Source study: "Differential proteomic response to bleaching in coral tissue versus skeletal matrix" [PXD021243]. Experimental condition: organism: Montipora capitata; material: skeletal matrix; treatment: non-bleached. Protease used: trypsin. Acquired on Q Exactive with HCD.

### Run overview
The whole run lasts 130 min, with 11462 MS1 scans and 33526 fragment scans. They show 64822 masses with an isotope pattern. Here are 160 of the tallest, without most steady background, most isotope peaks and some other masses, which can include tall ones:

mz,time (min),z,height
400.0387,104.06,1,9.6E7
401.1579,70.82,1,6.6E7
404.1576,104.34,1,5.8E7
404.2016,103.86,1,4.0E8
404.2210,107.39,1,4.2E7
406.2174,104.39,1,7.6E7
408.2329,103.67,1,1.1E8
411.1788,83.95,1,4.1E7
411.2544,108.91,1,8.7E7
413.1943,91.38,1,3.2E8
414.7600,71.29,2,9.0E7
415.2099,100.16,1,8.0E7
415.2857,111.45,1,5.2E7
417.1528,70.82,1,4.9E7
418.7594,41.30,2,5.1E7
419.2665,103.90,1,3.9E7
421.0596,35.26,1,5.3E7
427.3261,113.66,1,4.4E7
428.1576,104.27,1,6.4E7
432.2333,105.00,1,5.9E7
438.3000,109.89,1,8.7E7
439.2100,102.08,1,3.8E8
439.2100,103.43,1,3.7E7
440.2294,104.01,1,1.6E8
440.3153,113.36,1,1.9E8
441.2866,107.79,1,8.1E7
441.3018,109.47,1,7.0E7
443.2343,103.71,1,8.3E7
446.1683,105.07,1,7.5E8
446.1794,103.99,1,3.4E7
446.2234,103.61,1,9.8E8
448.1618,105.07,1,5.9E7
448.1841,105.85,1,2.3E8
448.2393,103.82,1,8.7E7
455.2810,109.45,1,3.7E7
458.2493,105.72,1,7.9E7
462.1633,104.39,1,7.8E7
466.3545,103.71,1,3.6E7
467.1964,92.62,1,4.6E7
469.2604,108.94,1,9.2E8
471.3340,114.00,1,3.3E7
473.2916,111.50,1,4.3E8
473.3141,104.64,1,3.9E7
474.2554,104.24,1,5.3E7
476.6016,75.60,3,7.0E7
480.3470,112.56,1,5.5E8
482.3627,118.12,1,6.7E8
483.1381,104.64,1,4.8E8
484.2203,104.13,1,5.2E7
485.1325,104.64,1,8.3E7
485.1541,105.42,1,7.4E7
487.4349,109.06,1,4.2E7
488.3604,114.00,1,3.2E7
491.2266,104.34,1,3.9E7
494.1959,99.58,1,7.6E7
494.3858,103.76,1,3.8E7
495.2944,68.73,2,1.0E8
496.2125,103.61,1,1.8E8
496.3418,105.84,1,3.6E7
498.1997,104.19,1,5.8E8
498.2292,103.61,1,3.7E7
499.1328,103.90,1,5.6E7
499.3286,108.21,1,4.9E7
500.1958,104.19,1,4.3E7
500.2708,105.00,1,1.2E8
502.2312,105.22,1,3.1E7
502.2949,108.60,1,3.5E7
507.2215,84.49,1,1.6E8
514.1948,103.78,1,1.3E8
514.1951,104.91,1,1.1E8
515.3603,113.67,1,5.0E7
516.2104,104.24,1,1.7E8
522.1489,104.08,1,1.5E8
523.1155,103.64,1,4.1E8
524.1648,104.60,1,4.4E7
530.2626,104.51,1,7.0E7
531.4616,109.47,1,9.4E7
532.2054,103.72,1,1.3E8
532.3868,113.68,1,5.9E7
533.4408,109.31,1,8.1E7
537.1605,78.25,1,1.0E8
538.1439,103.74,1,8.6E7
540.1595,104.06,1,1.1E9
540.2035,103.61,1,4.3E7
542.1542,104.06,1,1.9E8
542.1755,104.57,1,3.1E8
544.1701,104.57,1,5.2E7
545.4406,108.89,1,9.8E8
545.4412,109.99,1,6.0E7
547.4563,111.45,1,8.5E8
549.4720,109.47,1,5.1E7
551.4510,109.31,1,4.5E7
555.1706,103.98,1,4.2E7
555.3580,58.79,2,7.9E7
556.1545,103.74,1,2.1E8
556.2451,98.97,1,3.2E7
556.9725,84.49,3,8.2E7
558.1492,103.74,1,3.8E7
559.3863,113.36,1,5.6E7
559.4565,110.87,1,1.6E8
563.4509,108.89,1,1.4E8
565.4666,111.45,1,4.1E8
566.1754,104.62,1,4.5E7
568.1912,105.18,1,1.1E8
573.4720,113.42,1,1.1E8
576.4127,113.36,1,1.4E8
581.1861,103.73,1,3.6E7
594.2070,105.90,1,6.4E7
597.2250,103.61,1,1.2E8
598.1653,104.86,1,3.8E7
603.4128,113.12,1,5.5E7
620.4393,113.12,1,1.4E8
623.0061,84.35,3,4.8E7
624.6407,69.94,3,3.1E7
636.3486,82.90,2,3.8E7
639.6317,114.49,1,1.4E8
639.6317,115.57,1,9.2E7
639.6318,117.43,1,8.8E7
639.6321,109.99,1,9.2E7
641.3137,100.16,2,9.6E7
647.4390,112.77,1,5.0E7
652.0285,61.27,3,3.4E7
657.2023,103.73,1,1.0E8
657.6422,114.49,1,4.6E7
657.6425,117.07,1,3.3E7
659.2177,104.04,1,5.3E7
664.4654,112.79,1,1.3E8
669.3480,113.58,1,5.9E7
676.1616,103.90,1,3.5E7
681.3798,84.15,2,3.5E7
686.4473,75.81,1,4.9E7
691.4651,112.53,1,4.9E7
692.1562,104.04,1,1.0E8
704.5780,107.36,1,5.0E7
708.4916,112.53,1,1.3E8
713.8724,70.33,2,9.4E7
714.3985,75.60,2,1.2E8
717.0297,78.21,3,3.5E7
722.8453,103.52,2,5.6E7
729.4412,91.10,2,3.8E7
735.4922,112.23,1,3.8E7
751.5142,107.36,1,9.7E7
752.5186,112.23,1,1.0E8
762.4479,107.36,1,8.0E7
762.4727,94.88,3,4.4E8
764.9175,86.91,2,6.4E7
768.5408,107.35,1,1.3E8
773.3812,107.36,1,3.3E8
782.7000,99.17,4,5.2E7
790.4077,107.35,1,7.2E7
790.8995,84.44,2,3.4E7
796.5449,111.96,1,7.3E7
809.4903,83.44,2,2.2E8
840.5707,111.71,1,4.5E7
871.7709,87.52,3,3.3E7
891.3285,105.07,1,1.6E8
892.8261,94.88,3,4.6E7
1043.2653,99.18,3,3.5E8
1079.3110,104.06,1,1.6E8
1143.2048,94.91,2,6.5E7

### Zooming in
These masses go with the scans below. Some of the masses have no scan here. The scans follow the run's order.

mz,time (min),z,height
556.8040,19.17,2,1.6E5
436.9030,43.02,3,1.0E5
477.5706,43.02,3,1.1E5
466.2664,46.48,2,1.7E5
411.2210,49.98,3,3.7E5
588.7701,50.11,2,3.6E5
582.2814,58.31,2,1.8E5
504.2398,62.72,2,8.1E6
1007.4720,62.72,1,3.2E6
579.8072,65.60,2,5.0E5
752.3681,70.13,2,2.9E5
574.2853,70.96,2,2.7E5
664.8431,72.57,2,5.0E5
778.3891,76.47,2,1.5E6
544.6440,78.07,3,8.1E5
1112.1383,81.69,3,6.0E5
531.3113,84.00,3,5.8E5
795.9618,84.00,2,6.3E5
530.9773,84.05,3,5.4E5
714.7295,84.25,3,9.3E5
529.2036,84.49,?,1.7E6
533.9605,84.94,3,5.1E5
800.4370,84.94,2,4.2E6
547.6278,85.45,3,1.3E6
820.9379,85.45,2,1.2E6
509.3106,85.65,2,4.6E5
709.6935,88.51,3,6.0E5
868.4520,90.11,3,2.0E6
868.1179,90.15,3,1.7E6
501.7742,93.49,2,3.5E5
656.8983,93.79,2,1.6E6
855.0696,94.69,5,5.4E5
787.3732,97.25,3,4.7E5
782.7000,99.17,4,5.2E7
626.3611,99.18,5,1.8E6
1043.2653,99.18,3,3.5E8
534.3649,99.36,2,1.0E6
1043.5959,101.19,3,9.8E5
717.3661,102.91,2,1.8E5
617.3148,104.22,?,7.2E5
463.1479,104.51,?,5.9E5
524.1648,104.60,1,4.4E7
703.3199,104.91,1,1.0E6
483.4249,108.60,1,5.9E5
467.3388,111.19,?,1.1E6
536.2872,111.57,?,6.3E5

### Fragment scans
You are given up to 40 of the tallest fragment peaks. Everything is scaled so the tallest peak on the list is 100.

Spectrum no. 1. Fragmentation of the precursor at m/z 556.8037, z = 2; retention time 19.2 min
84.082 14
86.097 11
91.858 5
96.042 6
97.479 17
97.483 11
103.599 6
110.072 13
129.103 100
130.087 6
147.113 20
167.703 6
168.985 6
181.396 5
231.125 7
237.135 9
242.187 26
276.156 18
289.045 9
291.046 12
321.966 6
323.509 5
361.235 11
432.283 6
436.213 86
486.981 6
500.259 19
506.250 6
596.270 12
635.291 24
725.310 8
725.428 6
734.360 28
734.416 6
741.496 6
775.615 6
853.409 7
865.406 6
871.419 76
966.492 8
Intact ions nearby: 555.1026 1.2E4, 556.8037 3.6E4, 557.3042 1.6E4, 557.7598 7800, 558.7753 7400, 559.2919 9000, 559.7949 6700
Best match: LKHVETEEK
Reliability: 99%
Annotation: 129.10 y1-H2O; 436.21 y7++; 871.42 y7; 734.36 y6; 242.19 b2; 635.29 y5; 147.11 y1; 500.26 y8++; 276.16 y2; 84.08 K-NH3 immonium; 110.07 H immonium; 86.10 L/I immonium; 361.24 b3-H2O; 237.14 HV internal; 966.49 b8; 853.41 y7-H2O; 506.25 y4; 130.09 y1-NH3

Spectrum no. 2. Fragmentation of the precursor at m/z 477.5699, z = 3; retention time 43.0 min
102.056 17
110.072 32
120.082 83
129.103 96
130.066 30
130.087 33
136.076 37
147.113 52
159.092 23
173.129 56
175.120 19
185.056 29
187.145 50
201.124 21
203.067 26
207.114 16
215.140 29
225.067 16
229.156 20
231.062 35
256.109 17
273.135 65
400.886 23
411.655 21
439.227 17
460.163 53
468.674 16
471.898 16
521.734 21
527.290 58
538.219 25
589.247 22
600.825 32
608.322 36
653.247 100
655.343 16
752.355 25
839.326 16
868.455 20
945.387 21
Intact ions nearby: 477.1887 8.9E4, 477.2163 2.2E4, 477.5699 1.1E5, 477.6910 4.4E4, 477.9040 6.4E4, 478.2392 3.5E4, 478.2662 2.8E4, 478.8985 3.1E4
Best match: DDFGKNVHELEK
Reliability: 99%
Annotation: 129.10 y1-H2O; 120.08 F immonium; 527.29 y9++; 147.11 y1; 231.06 b2; 130.09 y1-NH3; 110.07 H immonium; 600.83 y10++; 203.07 a2; 400.89 y10+++; 521.73 b9++; 868.46 y7; 102.06 E immonium; 439.23 y11+++; 471.90 prec-NH3+++; 655.34 y5

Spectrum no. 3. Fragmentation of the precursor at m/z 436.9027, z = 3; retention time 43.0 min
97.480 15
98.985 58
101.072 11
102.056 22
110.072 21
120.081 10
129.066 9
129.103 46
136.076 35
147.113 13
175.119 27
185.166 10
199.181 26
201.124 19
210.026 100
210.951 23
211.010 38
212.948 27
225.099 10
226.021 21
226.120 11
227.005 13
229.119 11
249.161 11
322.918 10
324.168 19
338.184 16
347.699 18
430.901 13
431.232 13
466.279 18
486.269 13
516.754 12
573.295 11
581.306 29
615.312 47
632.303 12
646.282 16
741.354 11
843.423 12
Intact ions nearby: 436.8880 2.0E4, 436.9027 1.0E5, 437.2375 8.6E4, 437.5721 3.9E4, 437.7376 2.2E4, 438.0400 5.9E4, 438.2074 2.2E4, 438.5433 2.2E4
Best match: RLESELDKYR
Reliability: 99%
Annotation: 615.31 b5; 136.08 Y immonium; 581.31 y4; 175.12 y1; 102.06 E immonium; 347.70 y5++; 466.28 y3; 338.18 y2; 431.23 prec-NH3+++; 430.90 prec-H2O+++; 486.27 b4; 843.42 b7

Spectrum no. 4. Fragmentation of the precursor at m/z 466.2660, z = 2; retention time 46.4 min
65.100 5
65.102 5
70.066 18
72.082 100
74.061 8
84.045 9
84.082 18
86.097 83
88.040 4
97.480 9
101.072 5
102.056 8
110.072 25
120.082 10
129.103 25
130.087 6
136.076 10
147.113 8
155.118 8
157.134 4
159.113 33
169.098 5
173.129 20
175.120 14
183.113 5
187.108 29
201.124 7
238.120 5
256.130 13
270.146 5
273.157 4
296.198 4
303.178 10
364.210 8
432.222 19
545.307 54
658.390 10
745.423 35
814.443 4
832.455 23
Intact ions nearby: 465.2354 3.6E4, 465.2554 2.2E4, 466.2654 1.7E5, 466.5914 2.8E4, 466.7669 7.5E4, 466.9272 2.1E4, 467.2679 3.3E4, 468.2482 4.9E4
Best match: VSSILEQR
Reliability: 99%
Annotation: 72.08 V immonium; 86.10 L/I immonium; 545.31 y4; 745.42 y6; 159.11 a2; 187.11 b2; 832.46 y7; 173.13 SI-CO internal; 432.22 y3; 175.12 y1; 256.13 b3-H2O; 303.18 y2; 658.39 y5; 84.05 E-H2O immonium; 102.06 E immonium; 364.21 y6-H2O++; 201.12 SI internal; 183.11 SI-H2O internal; 169.10 b2-H2O; 101.07 Q immonium; 814.44 y7-H2O; 273.16 y4++

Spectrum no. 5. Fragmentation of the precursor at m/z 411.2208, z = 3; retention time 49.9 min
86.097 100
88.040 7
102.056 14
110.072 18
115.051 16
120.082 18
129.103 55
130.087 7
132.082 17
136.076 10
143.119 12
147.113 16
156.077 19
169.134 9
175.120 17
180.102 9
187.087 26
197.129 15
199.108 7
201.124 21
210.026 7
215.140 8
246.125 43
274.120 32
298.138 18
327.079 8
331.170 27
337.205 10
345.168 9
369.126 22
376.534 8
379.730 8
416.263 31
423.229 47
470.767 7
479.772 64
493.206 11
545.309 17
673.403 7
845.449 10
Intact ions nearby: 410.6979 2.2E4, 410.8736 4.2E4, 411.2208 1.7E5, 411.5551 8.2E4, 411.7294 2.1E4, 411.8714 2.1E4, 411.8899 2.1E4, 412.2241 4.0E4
Best match: SWIGDKEGIAR
Reliability: 99%
Annotation: 86.10 L/I immonium; 479.77 y9++; 423.23 y8++; 246.13 a2; 274.12 b2; 416.26 y4; 175.12 y1; 545.31 y5; 102.06 E immonium; 337.21 y6++; 845.45 y8; 673.40 y6; 88.04 D immonium; 470.77 y9-H2O++

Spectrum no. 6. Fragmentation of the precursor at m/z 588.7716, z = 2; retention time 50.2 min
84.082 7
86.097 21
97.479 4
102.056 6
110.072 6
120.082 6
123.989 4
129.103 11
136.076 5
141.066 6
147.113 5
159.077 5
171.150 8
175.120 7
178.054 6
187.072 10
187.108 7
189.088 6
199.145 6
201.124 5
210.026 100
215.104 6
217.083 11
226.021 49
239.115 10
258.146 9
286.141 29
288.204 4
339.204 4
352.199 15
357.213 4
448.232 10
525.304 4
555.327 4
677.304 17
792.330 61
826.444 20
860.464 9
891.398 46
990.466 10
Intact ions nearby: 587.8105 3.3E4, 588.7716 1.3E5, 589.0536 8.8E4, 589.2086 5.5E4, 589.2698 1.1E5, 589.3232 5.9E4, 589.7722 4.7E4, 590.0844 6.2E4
Best match: ADVVDNDSWR
Reliability: 99%
Annotation: 792.33 y6; 891.40 y7; 286.14 b3; 677.30 y5; 187.07 b2; 448.23 y3; 990.47 y8; 258.15 a3; 175.12 y1; 159.08 a2

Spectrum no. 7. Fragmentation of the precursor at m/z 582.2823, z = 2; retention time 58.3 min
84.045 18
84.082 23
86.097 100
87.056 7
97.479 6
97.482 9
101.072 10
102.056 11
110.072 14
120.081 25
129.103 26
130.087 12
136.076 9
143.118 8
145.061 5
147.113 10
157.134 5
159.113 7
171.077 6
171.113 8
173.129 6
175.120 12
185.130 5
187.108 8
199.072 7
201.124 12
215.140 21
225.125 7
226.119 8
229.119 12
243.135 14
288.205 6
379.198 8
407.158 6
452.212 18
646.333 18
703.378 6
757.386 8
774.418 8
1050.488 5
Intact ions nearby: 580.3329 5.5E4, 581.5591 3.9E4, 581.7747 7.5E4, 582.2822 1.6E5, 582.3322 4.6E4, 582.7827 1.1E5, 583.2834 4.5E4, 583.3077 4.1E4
Best match: LEQM(+15.99)GDWLR
Reliability: 99%
Annotation: 86.10 L/I immonium; 215.14 a2; 84.05 E-H2O immonium; 646.33 y5; 452.21 y7-H2O++; 243.14 b2; 175.12 y1; 102.06 E immonium; 101.07 Q immonium; 225.13 b2-H2O; 288.21 y2

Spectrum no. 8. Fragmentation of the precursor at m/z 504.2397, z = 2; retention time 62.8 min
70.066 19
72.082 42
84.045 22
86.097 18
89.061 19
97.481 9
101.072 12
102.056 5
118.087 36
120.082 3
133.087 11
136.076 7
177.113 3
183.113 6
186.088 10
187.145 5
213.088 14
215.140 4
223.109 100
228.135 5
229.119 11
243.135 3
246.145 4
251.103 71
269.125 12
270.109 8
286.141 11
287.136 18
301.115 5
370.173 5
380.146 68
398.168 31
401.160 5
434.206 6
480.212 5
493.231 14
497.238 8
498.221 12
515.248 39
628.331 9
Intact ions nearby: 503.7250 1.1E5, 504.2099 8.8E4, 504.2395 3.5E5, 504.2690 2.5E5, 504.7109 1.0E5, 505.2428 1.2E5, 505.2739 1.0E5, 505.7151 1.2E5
Best match: SYELPDGQV
Reliability: 98%
Annotation: 223.11 a2; 251.10 b2; 380.15 b3; 72.08 V immonium; 515.25 y5; 118.09 y1; 398.17 PDGQ internal; 84.05 E-H2O immonium; 70.07 P immonium; 86.10 L/I immonium; 493.23 b4; 213.09 PD internal; 101.07 Q immonium; 498.22 y5-NH3; 286.14 y3-NH3; 229.12 y2-NH3; 186.09 GQ internal; 628.33 y6; 270.11 PDG internal; 497.24 y5-H2O; 136.08 Y immonium; 228.14 y2-H2O; 301.12 DGQ internal; 102.06 E immonium; 215.14 EL-CO internal; 246.15 y2; 243.14 EL internal

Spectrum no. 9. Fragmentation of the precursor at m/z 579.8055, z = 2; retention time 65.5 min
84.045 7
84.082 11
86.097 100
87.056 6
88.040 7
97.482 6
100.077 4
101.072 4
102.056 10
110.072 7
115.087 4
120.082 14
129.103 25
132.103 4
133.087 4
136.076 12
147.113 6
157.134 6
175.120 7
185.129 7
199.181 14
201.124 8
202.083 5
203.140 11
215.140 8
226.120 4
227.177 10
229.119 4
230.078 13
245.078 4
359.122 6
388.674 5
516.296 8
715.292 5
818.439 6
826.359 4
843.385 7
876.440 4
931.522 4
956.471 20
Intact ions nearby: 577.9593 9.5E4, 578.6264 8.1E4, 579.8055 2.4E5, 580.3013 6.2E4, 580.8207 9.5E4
Best match: NDEELNKLLA
Reliability: 99%
Annotation: 86.10 L/I immonium; 956.47 b8; 199.18 LL-CO internal; 230.08 b2; 84.08 K-NH3 immonium; 203.14 y2; 227.18 LL internal; 102.06 E immonium; 843.39 b7; 88.04 D immonium; 84.05 E-H2O immonium; 185.13 y2-H2O; 87.06 a1; 359.12 b3; 715.29 b6; 202.08 a2; 826.36 b7-NH3; 245.08 DE internal

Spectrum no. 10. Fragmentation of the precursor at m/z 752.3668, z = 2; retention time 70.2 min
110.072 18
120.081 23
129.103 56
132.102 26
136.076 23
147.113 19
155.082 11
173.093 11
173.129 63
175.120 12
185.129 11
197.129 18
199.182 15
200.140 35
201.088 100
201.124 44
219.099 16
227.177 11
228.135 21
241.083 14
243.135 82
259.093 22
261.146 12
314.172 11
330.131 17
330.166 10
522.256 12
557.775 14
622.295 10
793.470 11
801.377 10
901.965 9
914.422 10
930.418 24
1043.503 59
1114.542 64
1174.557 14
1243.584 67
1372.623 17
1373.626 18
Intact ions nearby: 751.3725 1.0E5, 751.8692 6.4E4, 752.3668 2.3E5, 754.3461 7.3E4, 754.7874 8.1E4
Best match: SLEAERDELAEEL
Reliability: 99%
Annotation: 201.09 EA internal; 243.14 y2-H2O; 1243.58 b11; 1114.54 b10; 173.13 a2; 1043.50 b9; 201.12 b2; 132.10 y1; 930.42 b8; 259.09 EE internal; 1373.63 b12 13C; 1372.62 b12; 330.13 EAE internal; 1174.56 y10; 557.78 b10++; 241.08 EE-H2O internal; 261.15 y2; 522.26 b9++; 173.09 EA-CO internal; 185.13 LA internal; 314.17 LEA internal; 801.38 b7; 330.17 b3; 622.30 b11++

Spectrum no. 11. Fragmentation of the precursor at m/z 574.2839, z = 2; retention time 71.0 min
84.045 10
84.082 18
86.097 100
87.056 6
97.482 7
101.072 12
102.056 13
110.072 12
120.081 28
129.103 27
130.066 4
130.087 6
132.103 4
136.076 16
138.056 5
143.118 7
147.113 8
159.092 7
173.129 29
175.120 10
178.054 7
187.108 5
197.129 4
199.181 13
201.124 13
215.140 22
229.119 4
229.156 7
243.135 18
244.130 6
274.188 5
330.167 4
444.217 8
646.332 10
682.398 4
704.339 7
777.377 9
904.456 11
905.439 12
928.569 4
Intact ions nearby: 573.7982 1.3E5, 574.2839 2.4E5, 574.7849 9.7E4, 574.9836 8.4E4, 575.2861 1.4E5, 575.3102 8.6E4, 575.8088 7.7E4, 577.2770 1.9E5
Against scan 7, this peptide measures about 16.00 Da lighter. The peaks in common include scan 7's b2, y1 and y5.
Best match: LEQMGDWLR
Reliability: 98%
Annotation: 86.10 L/I immonium; 215.14 a2; 243.14 b2; 102.06 E immonium; 101.07 Q immonium; 905.44 y7; 175.12 y1; 646.33 y5; 84.05 E-H2O immonium; 777.38 y6; 444.22 y7-H2O++; 159.09 W immonium

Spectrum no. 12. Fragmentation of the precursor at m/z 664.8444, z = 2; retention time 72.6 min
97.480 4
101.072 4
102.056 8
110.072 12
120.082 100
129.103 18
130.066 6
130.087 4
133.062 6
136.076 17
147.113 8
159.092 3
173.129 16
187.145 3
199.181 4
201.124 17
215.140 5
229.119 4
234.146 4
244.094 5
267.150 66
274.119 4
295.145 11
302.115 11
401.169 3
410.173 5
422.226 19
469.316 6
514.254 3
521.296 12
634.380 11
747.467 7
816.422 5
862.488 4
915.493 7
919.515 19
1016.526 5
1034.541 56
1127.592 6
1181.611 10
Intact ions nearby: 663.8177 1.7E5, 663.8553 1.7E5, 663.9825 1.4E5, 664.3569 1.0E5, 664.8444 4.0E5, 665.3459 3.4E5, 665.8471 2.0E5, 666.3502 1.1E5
Best match: FFDGDLLVSTSK
Reliability: 99%
Annotation: 120.08 F immonium; 267.15 a2; 1034.54 y10; 422.23 y4; 919.52 y9; 129.10 y1-H2O; 201.12 DL-CO internal; 521.30 y5; 634.38 y6; 295.15 b2; 1181.61 y11; 147.11 y1; 747.47 y7; 410.17 b3; 1016.53 y10-H2O; 229.12 DL internal; 130.09 y1-NH3; 862.49 y8; 234.15 y2; 401.17 DGDL internal

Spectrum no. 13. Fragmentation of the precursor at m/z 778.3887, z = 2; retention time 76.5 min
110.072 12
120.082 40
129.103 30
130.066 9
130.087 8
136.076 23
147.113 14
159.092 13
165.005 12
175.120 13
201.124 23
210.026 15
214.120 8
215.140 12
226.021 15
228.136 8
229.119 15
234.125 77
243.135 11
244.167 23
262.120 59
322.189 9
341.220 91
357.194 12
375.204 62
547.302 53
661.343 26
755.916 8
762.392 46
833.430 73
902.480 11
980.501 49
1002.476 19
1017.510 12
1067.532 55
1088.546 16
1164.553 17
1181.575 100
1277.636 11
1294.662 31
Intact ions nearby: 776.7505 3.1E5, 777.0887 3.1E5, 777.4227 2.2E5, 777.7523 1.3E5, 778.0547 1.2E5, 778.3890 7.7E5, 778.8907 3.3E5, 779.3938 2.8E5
Best match: NFLNTFASNPQFR
Reliability: 99%
Annotation: 1181.58 y10; 234.13 a2; 375.20 b3; 262.12 b2; 1067.53 y9; 547.30 y4; 120.08 F immonium; 1294.66 y11; 661.34 y5; 1164.55 y10-NH3; 175.12 y1; 357.19 b3-H2O; 1277.64 y11-NH3; 322.19 y2; 228.14 LN internal

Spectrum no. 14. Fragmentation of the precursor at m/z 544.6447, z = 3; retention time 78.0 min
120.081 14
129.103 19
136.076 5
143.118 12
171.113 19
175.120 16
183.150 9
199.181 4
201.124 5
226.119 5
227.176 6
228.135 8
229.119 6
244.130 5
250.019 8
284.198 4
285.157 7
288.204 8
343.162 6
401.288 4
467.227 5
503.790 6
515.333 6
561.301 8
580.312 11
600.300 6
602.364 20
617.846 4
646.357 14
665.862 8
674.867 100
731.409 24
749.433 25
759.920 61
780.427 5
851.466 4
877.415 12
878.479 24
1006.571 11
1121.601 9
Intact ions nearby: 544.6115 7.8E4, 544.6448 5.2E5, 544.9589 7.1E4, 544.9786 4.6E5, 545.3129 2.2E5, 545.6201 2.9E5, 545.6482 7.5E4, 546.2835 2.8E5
Best match: LGIGGLDKEFSNIIR
Reliability: 99%
Annotation: 674.87 y12++; 759.92 y14++; 749.43 y6; 878.48 y7; 731.41 y13++; 602.36 y5; 171.11 b2; 175.12 y1; 120.08 F immonium; 646.36 y11++; 143.12 a2; 1006.57 y8; 1121.60 y9; 561.30 y9++; 228.14 NI internal; 665.86 y12-H2O++; 288.20 y2; 285.16 GIGG internal; 503.79 y8++; 229.12 LD internal; 227.18 II internal; 515.33 y4; 343.16 GGLD internal; 244.13 DK internal; 201.12 LD-CO internal; 284.20 b3; 617.85 y10++; 199.18 II-CO internal; 401.29 y3

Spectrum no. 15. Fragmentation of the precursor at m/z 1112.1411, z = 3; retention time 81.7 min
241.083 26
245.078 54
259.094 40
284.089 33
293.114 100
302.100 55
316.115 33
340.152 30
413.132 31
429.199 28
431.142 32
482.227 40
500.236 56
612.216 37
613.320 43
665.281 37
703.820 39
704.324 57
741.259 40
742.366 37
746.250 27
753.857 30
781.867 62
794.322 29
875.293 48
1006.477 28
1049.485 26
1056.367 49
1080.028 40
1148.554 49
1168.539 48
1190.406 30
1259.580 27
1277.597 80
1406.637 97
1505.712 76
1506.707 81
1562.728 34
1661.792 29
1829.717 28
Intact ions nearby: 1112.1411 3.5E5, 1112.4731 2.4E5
Best match: EDLAALEKDYEEVGVDSAEAEGEEEEGEEY picked at isotope +1
Reliability: 90%
Annotation: 293.11 y2-H2O; 1406.64 b12; 1506.71 b13 13C; 1277.60 b11; 1505.71 b13; 781.87 b14++; 704.32 b12++ 13C; 500.24 b5; 245.08 b2; 1148.55 b10; 613.32 b6; 259.09 EE internal; 482.23 b5-H2O; 703.82 b12++; 742.37 b7; 1562.73 b14; 316.12 EGE internal; 340.15 b3-H2O; 1661.79 b15; 429.20 b4; 1259.58 b11-H2O; 241.08 EE-H2O internal

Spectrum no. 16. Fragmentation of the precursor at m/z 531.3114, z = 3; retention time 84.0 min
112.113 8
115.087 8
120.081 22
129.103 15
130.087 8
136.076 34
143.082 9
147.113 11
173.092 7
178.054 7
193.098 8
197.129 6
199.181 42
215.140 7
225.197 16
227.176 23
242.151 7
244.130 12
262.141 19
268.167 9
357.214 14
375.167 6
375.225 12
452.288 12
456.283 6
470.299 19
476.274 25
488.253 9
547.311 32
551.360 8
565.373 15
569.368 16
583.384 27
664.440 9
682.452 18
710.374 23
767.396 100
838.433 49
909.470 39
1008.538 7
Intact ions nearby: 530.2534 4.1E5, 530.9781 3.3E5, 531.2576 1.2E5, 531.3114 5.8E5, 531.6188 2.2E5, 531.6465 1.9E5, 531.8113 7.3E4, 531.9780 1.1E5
Best match: LLLTAAVAAGYATIDK picked at isotope +1
Reliability: 99%
Annotation: 767.40 y7; 838.43 y8; 199.18 a2; 909.47 y9; 136.08 Y immonium; 547.31 y5; 583.38 b6; 476.27 y4; 227.18 b2; 710.37 y6; 262.14 y2; 682.45 b7; 565.37 b6-H2O; 129.10 y1-H2O; 357.21 y3-H2O; 375.23 y3; 244.13 y2-H2O; 147.11 y1; 664.44 b7-H2O; 143.08 AA internal; 115.09 AA-CO internal; 130.09 y1-NH3; 173.09 TA internal; 1008.54 y10; 215.14 LT internal; 242.15 AAV internal; 197.13 LT-H2O internal

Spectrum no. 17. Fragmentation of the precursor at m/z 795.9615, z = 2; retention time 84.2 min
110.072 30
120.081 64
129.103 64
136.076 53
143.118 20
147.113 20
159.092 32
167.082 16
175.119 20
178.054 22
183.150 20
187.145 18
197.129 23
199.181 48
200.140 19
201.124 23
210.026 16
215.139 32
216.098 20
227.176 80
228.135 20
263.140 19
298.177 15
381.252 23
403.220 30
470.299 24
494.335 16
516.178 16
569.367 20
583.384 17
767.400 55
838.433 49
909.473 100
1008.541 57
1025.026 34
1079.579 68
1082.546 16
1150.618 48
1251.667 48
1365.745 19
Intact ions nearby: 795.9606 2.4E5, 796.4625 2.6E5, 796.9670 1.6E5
Best match: LLLTAAVAAGYATIDK
Reliability: 99%
Annotation: 909.47 y9; 227.18 b2; 1079.58 y11; 129.10 y1-H2O; 1008.54 y10; 767.40 y7; 136.08 Y immonium; 838.43 y8; 199.18 a2; 1251.67 y13; 1150.62 y12; 215.14 LT internal; 197.13 LT-H2O internal; 147.11 y1; 187.15 LT-CO internal; 583.38 b6; 494.34 b5-H2O

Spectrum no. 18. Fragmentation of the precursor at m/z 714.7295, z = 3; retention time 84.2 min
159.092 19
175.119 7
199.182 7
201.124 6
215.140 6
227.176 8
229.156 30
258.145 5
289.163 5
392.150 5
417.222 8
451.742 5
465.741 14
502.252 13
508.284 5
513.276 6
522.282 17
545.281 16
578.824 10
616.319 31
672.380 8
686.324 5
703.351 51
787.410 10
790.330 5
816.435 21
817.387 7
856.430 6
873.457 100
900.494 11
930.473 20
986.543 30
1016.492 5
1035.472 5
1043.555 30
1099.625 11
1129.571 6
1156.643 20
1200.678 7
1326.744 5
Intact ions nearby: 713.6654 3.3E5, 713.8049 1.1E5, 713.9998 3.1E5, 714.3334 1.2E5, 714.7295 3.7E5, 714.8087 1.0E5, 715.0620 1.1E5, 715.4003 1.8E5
Best match: TNKDATWLLLIGISAQQNR
Reliability: 99%
Annotation: 873.46 y8; 703.35 y6; 616.32 y5; 986.54 y9; 1043.56 b9; 816.44 y7; 1156.64 b10; 930.47 b8; 159.09 W immonium; 522.28 b9++; 545.28 y4; 465.74 b8++; 1099.63 y10; 578.82 b10++; 417.22 y3; 227.18 LL internal; 817.39 b7; 199.18 LL-CO internal; 175.12 y1; 201.12 IS internal; 513.28 b9-H2O++; 856.43 y8-NH3; 686.32 y6-NH3; 289.16 y2; 258.15 GIS internal; 1326.74 b12

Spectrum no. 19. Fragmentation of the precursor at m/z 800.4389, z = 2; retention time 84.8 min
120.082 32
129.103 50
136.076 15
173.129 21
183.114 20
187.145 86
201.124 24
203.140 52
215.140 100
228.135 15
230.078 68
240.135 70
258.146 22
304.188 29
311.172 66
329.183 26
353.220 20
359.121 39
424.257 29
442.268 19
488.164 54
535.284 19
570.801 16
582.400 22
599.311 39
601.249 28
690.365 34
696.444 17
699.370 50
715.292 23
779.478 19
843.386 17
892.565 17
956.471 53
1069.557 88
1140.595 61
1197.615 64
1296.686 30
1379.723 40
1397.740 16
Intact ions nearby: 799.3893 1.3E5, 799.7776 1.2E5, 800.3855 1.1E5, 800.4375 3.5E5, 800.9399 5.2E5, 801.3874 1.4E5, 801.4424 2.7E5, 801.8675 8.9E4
Compared with scan 9, the neutral mass is about 441.27 Da heavier. Recurring here: that scan's b2, b3, b6, b7, b8 and y2.
Best match: NDEELNKLLAGVTIA
Reliability: 99%
Annotation: 215.14 TI internal; 1069.56 b9; 187.15 TI-CO internal; 240.14 GVT-H2O internal; 230.08 b2; 1197.62 b11; 1140.60 b10; 488.16 b4; 956.47 b8; 203.14 y2; 699.37 b13++; 1379.72 b13-H2O; 599.31 b11++; 359.12 b3; 690.37 b13-H2O++; 1296.69 b12; 304.19 y3; 601.25 b5; 329.18 AGVT internal; 201.12 VT internal; 715.29 b6; 258.15 GVT internal; 173.13 VT-CO internal; 183.11 VT-H2O internal; 442.27 y5-H2O; 535.28 b9++; 843.39 b7; 570.80 b10++; 1397.74 b13; 228.14 LN internal

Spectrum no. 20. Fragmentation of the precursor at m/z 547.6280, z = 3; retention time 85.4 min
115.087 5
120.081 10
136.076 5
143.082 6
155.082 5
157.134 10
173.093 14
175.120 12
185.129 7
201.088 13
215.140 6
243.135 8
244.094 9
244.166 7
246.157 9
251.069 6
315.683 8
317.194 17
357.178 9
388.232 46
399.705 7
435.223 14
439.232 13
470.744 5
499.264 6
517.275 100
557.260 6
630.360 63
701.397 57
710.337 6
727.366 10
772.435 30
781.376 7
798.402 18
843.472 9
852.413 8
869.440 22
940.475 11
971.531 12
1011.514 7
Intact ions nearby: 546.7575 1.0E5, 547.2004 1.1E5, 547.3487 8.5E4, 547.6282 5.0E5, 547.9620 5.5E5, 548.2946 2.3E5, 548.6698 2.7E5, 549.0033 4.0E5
Best match: AENELLGAAAAIEAAAR
Reliability: 99%
Annotation: 517.28 y5; 630.36 y6; 701.40 y7; 388.23 y4; 772.44 y8; 869.44 b9; 798.40 b8; 317.19 y3; 173.09 a2; 201.09 b2; 971.53 y11; 175.12 y1; 940.48 b10; 157.13 AI-CO internal; 727.37 b7; 244.09 EN internal; 357.18 NEL internal; 246.16 y2; 843.47 y9; 243.14 EL internal; 315.68 y6++; 852.41 b9-NH3; 1011.51 b11; 781.38 b8-NH3; 185.13 AI internal; 557.26 b5; 143.08 AA internal; 499.26 y5-H2O; 710.34 b7-NH3; 215.14 EL-CO internal; 115.09 AA-CO internal

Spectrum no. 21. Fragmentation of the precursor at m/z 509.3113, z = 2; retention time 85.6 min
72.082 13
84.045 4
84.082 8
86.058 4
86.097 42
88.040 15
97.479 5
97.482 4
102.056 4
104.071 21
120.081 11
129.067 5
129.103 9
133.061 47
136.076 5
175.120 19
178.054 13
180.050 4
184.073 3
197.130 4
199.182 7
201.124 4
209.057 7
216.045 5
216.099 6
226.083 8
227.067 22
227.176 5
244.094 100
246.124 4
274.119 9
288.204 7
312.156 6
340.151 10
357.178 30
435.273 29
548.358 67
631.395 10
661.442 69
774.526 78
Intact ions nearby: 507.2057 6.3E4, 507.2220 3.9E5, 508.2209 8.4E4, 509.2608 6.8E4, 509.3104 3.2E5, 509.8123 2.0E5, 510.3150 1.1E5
Best match: DQLLLFLR
Reliability: 99%
Annotation: 244.09 b2; 774.53 y6; 661.44 y5; 548.36 y4; 86.10 L/I immonium; 357.18 b3; 435.27 y3; 227.07 b2-NH3; 175.12 y1; 88.04 a1; 120.08 F immonium; 340.15 b3-NH3; 226.08 b2-H2O; 288.20 y2; 199.18 LL-CO internal; 216.10 a2; 227.18 LL internal; 84.05 Q-NH3 immonium

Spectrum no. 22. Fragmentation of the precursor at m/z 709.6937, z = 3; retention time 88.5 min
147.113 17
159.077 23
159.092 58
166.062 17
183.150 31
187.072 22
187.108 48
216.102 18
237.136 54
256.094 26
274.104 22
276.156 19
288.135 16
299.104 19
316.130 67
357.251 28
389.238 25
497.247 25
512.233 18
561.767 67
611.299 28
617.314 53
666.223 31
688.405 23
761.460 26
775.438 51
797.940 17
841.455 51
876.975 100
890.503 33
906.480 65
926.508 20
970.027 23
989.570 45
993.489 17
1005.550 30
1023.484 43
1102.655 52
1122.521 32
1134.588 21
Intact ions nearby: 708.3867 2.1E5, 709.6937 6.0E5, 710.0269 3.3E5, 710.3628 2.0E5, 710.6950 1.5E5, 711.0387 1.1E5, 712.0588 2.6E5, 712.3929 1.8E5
Best match: VHFLHETEEVMSWILEK
Reliability: 99%
Annotation: 561.77 b9++; 906.48 y7; 159.09 W immonium; 237.14 b2; 775.44 y6; 1122.52 b9; 1005.55 y8; 611.30 b10++; 497.25 b8++; 389.24 y3; 688.41 y5; 1134.59 y9; 276.16 y2; 993.49 b8; 147.11 y1

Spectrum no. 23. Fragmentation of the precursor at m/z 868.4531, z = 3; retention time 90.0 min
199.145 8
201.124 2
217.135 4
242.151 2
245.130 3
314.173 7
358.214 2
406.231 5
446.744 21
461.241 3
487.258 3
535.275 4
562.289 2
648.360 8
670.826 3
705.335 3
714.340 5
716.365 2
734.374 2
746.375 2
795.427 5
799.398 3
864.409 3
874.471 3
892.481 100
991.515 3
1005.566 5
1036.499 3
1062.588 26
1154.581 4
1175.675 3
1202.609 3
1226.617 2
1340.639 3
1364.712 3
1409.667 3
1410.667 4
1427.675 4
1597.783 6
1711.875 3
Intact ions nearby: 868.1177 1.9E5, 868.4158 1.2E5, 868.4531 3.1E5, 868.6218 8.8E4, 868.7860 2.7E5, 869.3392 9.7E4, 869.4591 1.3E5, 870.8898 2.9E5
Best match: VVDFTTAKEYADSLGIPFLETSAK picked at isotope +1
Reliability: 99%
Annotation: 892.48 y8; 1062.59 y10; 446.74 y8++; 199.15 b2; 648.36 y6; 314.17 b3; 1597.78 b15; 1005.57 y9; 406.23 y4; 714.34 b13++; 795.43 y7; 217.14 PF-CO internal; 1410.67 b13-H2O 13C; 535.28 y5; 1427.68 b13; 1154.58 b10; 705.34 b13-H2O++; 1409.67 b13-H2O; 670.83 b12++; 1340.64 b12; 1175.68 y11; 245.13 PF internal; 487.26 b9-H2O++; 799.40 b15++; 874.47 y8-H2O; 1202.61 y22++; 461.24 b4; 991.52 b9; 358.21 IPF internal; 716.37 b7-H2O; 562.29 b5; 734.37 b7; 201.12 y2-NH3

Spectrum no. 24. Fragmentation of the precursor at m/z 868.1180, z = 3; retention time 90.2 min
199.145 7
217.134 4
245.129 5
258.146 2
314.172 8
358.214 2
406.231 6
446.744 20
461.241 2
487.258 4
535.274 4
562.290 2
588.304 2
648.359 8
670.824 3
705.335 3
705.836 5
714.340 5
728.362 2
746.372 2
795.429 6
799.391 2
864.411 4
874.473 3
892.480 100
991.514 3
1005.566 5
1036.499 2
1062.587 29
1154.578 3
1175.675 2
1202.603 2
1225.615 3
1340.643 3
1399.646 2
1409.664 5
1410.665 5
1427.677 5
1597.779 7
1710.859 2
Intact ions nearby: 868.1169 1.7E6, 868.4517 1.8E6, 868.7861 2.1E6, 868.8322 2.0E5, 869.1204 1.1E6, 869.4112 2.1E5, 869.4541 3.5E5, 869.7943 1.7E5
Best match: VVDFTTAKEYADSLGIPFLETSAK
Reliability: 99%
Annotation: 892.48 y8; 1062.59 y10; 446.74 y8++; 648.36 y6; 314.17 b3; 1597.78 b15; 199.15 b2; 795.43 y7; 406.23 y4; 705.84 b13-H2O++ 13C; 714.34 b13++; 1410.67 b13-H2O 13C; 1427.68 b13; 1409.66 b13-H2O; 245.13 PF internal; 1005.57 y9; 535.27 y5; 487.26 b9-H2O++; 217.13 PF-CO internal; 705.34 b13-H2O++; 991.51 b9; 1340.64 b12; 874.47 y8-H2O; 1225.62 b11; 670.82 b12++; 1154.58 b10; 1175.68 y11; 1710.86 b16; 799.39 b15++; 258.15 KE internal; 1202.60 y22++; 588.30 PFLET internal; 358.21 IPF internal; 562.29 b5; 461.24 b4

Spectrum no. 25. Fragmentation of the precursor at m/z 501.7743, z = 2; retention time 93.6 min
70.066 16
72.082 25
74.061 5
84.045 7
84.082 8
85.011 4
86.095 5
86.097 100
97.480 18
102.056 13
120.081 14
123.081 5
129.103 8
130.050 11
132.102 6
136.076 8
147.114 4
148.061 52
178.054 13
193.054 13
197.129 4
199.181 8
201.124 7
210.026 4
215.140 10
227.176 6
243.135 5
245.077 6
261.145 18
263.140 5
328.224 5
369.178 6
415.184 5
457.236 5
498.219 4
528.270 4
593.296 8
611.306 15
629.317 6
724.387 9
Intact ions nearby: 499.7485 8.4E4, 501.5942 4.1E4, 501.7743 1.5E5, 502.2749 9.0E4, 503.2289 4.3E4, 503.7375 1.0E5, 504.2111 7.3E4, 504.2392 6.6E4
Best match: EGDILTLLE
Reliability: 98%
Annotation: 86.10 L/I immonium; 148.06 y1; 261.15 y2; 611.31 b6-H2O; 102.06 a1; 130.05 y1-H2O; 215.14 LT internal; 724.39 b7-H2O; 199.18 IL-CO internal; 84.05 E-H2O immonium; 629.32 b6; 227.18 IL internal; 415.18 b4; 74.06 T immonium; 243.14 y2-H2O; 328.22 ILT internal; 528.27 b5; 197.13 LT-H2O internal

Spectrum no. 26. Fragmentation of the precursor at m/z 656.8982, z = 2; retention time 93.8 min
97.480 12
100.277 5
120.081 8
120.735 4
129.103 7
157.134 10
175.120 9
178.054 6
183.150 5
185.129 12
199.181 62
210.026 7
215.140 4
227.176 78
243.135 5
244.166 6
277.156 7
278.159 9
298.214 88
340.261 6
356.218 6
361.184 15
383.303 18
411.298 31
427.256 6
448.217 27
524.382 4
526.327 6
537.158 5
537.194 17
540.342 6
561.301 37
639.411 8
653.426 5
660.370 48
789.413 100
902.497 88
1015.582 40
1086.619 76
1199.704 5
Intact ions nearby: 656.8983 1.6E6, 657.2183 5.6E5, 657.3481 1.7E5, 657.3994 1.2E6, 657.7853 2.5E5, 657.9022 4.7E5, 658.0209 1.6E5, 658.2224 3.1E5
Best match: LLALLEVLSGER
Reliability: 99%
Annotation: 789.41 y7; 902.50 y8; 298.21 b3; 227.18 b2; 1086.62 y10; 199.18 a2; 660.37 y6; 1015.58 y9; 561.30 y5; 411.30 b4; 448.22 y4; 383.30 a4; 361.18 y3; 185.13 LA internal; 157.13 LA-CO internal; 175.12 y1; 427.26 ALLE internal; 356.22 LLE internal; 653.43 b6; 1199.70 y11; 243.14 LE internal; 524.38 b5; 215.14 LE-CO internal

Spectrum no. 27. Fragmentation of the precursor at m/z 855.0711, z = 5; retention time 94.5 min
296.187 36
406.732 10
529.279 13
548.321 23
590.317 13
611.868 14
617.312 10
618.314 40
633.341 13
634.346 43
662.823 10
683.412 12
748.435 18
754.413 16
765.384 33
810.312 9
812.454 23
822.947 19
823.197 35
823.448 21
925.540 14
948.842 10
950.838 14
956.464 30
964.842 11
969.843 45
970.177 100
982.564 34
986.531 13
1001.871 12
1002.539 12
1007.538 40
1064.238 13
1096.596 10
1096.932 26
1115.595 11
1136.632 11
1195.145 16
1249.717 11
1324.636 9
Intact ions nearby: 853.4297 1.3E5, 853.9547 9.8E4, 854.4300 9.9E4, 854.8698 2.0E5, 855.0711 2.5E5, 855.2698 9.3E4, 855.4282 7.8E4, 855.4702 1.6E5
Best match: TGKPLSVELGPGILGSIFDGIQRPLKDINEM(+15.99)TQSIYIPR picked at isotope +2
Reliability: 80%
Annotation: 970.18 y25+++ 13C; 969.84 y25+++; 618.31 y10-H2O++; 1007.54 y26+++; 982.56 b10; 1096.93 y29+++ 13C; 548.32 y4; 812.45 b8; 748.44 y6; 925.54 b9; 950.84 y24+++; 1064.24 y28+++; 683.41 b7; 1136.63 b12; 1115.60 y30+++; 1249.72 b13; 1096.60 y29+++; 406.73 b8++

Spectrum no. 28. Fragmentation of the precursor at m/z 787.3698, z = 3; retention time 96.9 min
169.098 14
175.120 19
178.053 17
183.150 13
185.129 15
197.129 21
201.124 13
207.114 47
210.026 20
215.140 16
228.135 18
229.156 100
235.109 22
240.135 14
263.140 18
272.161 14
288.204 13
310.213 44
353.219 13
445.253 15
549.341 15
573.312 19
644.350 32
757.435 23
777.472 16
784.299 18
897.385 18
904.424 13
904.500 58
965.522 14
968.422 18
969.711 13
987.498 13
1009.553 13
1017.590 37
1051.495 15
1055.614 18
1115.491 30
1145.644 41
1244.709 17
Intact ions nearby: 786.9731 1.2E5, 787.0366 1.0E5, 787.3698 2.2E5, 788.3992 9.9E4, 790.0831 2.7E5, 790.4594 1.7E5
Best match: AYTSQFLALTMFSLMM(+15.99)SEDR picked at isotope +2
Reliability: 20%
Other possibilities: AYTSQFLALTMFSLM(+15.99)MSEDR picked at isotope +2 (15%); AYTSQFLALTM(+15.99)FSLMMSEDR picked at isotope +2 (10%)
Localization is not certain.
Annotation (first sequence): 207.11 a2; 235.11 b2; 175.12 y1; 784.30 y6; 897.39 y7; 904.42 y15++

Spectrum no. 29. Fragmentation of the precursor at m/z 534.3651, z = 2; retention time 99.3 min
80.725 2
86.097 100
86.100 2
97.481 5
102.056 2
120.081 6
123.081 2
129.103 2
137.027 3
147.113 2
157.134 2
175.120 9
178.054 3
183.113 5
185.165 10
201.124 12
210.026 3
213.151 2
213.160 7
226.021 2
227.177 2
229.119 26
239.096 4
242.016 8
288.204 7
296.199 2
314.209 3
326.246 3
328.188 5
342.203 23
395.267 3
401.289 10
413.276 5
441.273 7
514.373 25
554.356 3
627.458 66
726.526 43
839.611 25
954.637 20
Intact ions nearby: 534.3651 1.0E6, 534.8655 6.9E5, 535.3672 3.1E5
Best match: IDIVLILLR
Reliability: 99%
Annotation: 86.10 L/I immonium; 627.46 y5; 726.53 y6; 229.12 b2; 839.61 y7; 514.37 y4; 342.20 b3; 954.64 y8; 201.12 a2; 185.17 IV-CO internal; 401.29 y3; 175.12 y1; 441.27 b4; 213.16 IV internal; 288.20 y2; 328.19 DIV internal; 413.28 a4; 314.21 a3; 554.36 b5; 326.25 IVL internal; 227.18 LI internal

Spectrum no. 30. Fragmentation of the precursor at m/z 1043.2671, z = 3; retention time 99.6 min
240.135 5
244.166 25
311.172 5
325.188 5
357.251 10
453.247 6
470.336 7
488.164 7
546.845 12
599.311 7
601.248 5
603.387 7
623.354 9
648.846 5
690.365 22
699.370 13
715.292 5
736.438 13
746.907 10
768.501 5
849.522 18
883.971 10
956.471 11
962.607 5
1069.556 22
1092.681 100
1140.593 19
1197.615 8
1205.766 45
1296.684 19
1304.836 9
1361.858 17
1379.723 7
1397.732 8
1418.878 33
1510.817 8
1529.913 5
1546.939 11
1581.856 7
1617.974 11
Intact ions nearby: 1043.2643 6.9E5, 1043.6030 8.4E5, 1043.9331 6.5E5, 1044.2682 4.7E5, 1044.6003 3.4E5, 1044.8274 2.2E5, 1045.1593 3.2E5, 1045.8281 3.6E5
Relative to scan 19, this peptide measures about 1527.92 Da heavier. Recurring here: that scan's b8, b9, b10, b11, b11++, b12, b13 and b13++.
Best match: NDEELNKLLAGVTIAQGGVLPNIQAVLLPK
Reliability: 99%
Annotation: 1092.68 y10; 1205.77 y11; 1418.88 y14; 244.17 y2; 690.37 b13-H2O++; 1069.56 b9; 1140.59 b10; 1296.68 b12; 1361.86 y13; 699.37 b13++; 546.85 y10++; 956.47 b8; 1617.97 y16; 1546.94 y15; 746.91 b14-H2O++; 883.97 b17++; 357.25 y3; 623.35 PNIQAV internal; 1304.84 y12; 1510.82 b14; 1197.62 b11; 1397.73 b13; 488.16 b4; 603.39 y11++; 470.34 y4; 1581.86 b15; 599.31 b11++; 1379.72 b13-H2O; 453.25 PNIQ internal; 1529.91 y15-NH3; 768.50 y7; 601.25 b5; 648.85 b12++; 325.19 LPN internal; 715.29 b6

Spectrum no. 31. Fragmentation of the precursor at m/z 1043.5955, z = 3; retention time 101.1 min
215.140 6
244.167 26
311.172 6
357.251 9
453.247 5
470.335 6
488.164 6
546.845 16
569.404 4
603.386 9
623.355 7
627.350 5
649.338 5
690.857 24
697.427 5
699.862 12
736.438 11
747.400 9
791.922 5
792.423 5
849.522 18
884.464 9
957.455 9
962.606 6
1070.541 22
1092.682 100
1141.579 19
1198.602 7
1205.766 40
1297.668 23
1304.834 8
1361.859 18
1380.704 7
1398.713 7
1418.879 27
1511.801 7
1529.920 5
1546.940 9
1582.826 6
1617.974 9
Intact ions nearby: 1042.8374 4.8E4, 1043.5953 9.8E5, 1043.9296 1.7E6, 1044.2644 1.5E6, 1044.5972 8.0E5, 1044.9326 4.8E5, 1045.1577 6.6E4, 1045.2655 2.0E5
Relative to scan 30, the neutral mass is about 0.99 Da heavier. Shared peaks include scan 30's y10++, y11, y11++, y12, y13, y14, y15 and y16. Moved by the same mass: that scan's b8 to 957.46, b9 to 1070.54, b10 to 1141.58, b11 to 1198.60, b12 to 1297.67.
Best match: NDEELN(+0.98)KLLAGVTIAQGGVLPNIQAVLLPK
Reliability: 90%
Annotation: 1092.68 y10; 1205.77 y11; 1418.88 y14; 244.17 y2; 690.86 b13-H2O++; 1297.67 b12; 1070.54 b9; 1141.58 b10; 1361.86 y13; 546.85 y10++; 699.86 b13++; 603.39 y11++; 1546.94 y15; 884.46 b17++; 747.40 b14-H2O++; 957.46 b8; 357.25 y3; 1617.97 y16; 1304.83 y12; 1511.80 b14; 1398.71 b13; 623.36 PNIQAV internal; 1380.70 b13-H2O; 1198.60 b11; 488.16 b4; 1582.83 b15; 215.14 TI internal; 470.34 y4; 792.42 b15++ 13C; 1529.92 y15-NH3; 453.25 PNIQ internal; 791.92 b15++; 649.34 b12++; 569.40 y5

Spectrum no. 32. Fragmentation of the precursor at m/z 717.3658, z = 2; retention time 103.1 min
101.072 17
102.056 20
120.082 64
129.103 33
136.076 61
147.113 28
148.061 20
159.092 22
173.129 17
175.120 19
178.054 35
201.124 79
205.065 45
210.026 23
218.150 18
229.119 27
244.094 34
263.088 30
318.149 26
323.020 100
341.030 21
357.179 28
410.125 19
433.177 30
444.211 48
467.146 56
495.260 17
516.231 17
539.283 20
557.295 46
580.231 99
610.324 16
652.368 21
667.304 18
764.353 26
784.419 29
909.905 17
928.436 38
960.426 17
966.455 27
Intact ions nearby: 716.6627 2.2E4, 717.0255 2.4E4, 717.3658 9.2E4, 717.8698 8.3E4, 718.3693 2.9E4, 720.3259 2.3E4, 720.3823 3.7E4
Best match: SLQDIIAILGM(+15.99)DE
Reliability: 99%
Annotation: 580.23 y5; 201.12 b2; 467.15 y4; 444.21 b4; 557.30 b5; 263.09 y2; 433.18 LGM(+15.99)D internal; 357.18 LQD internal; 764.35 y7; 318.15 LGM(+15.99) internal; 652.37 b6-H2O; 148.06 y1; 102.06 E immonium; 539.28 b5-H2O; 410.13 y3; 101.07 Q immonium; 173.13 a2; 516.23 y5-CH4SO

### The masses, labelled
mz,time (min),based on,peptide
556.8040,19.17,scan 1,LKHVETEEK
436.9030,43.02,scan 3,RLESELDKYR
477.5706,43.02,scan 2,DDFGKNVHELEK
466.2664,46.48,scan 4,VSSILEQR
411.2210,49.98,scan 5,SWIGDKEGIAR
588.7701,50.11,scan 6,ADVVDNDSWR
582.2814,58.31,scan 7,LEQM(+15.99)GDWLR
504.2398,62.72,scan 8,SYELPDGQV
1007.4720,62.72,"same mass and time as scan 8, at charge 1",SYELPDGQV
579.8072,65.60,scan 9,NDEELNKLLA
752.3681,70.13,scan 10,SLEAERDELAEEL
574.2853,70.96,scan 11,LEQMGDWLR
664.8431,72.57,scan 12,FFDGDLLVSTSK
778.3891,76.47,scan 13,NFLNTFASNPQFR
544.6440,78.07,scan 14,LGIGGLDKEFSNIIR
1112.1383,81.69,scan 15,EDLAALEKDYEEVGVDSAEAEGEEEEGEEY picked at isotope +1
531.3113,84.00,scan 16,LLLTAAVAAGYATIDK picked at isotope +1
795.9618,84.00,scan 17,LLLTAAVAAGYATIDK
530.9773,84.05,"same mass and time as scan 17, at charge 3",LLLTAAVAAGYATIDK
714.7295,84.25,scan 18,TNKDATWLLLIGISAQQNR
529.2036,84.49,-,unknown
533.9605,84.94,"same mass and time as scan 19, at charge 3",NDEELNKLLAGVTIA
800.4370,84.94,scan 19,NDEELNKLLAGVTIA
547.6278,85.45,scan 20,AENELLGAAAAIEAAAR
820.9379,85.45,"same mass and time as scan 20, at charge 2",AENELLGAAAAIEAAAR
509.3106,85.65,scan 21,DQLLLFLR
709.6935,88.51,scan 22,VHFLHETEEVMSWILEK
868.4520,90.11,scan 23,VVDFTTAKEYADSLGIPFLETSAK picked at isotope +1
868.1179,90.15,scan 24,VVDFTTAKEYADSLGIPFLETSAK
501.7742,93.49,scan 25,EGDILTLLE
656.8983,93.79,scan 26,LLALLEVLSGER
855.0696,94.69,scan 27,TGKPLSVELGPGILGSIFDGIQRPLKDINEM(+15.99)TQSIYIPR picked at isotope +2 (uncertain)
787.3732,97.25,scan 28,AYTSQFLALTMFSLMM(+15.99)SEDR picked at isotope +2 (only a guess)
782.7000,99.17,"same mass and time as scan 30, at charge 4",NDEELNKLLAGVTIAQGGVLPNIQAVLLPK
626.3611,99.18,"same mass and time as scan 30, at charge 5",NDEELNKLLAGVTIAQGGVLPNIQAVLLPK
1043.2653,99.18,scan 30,NDEELNKLLAGVTIAQGGVLPNIQAVLLPK
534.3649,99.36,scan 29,IDIVLILLR
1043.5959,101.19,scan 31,NDEELN(+0.98)KLLAGVTIAQGGVLPNIQAVLLPK
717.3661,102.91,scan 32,SLQDIIAILGM(+15.99)DE
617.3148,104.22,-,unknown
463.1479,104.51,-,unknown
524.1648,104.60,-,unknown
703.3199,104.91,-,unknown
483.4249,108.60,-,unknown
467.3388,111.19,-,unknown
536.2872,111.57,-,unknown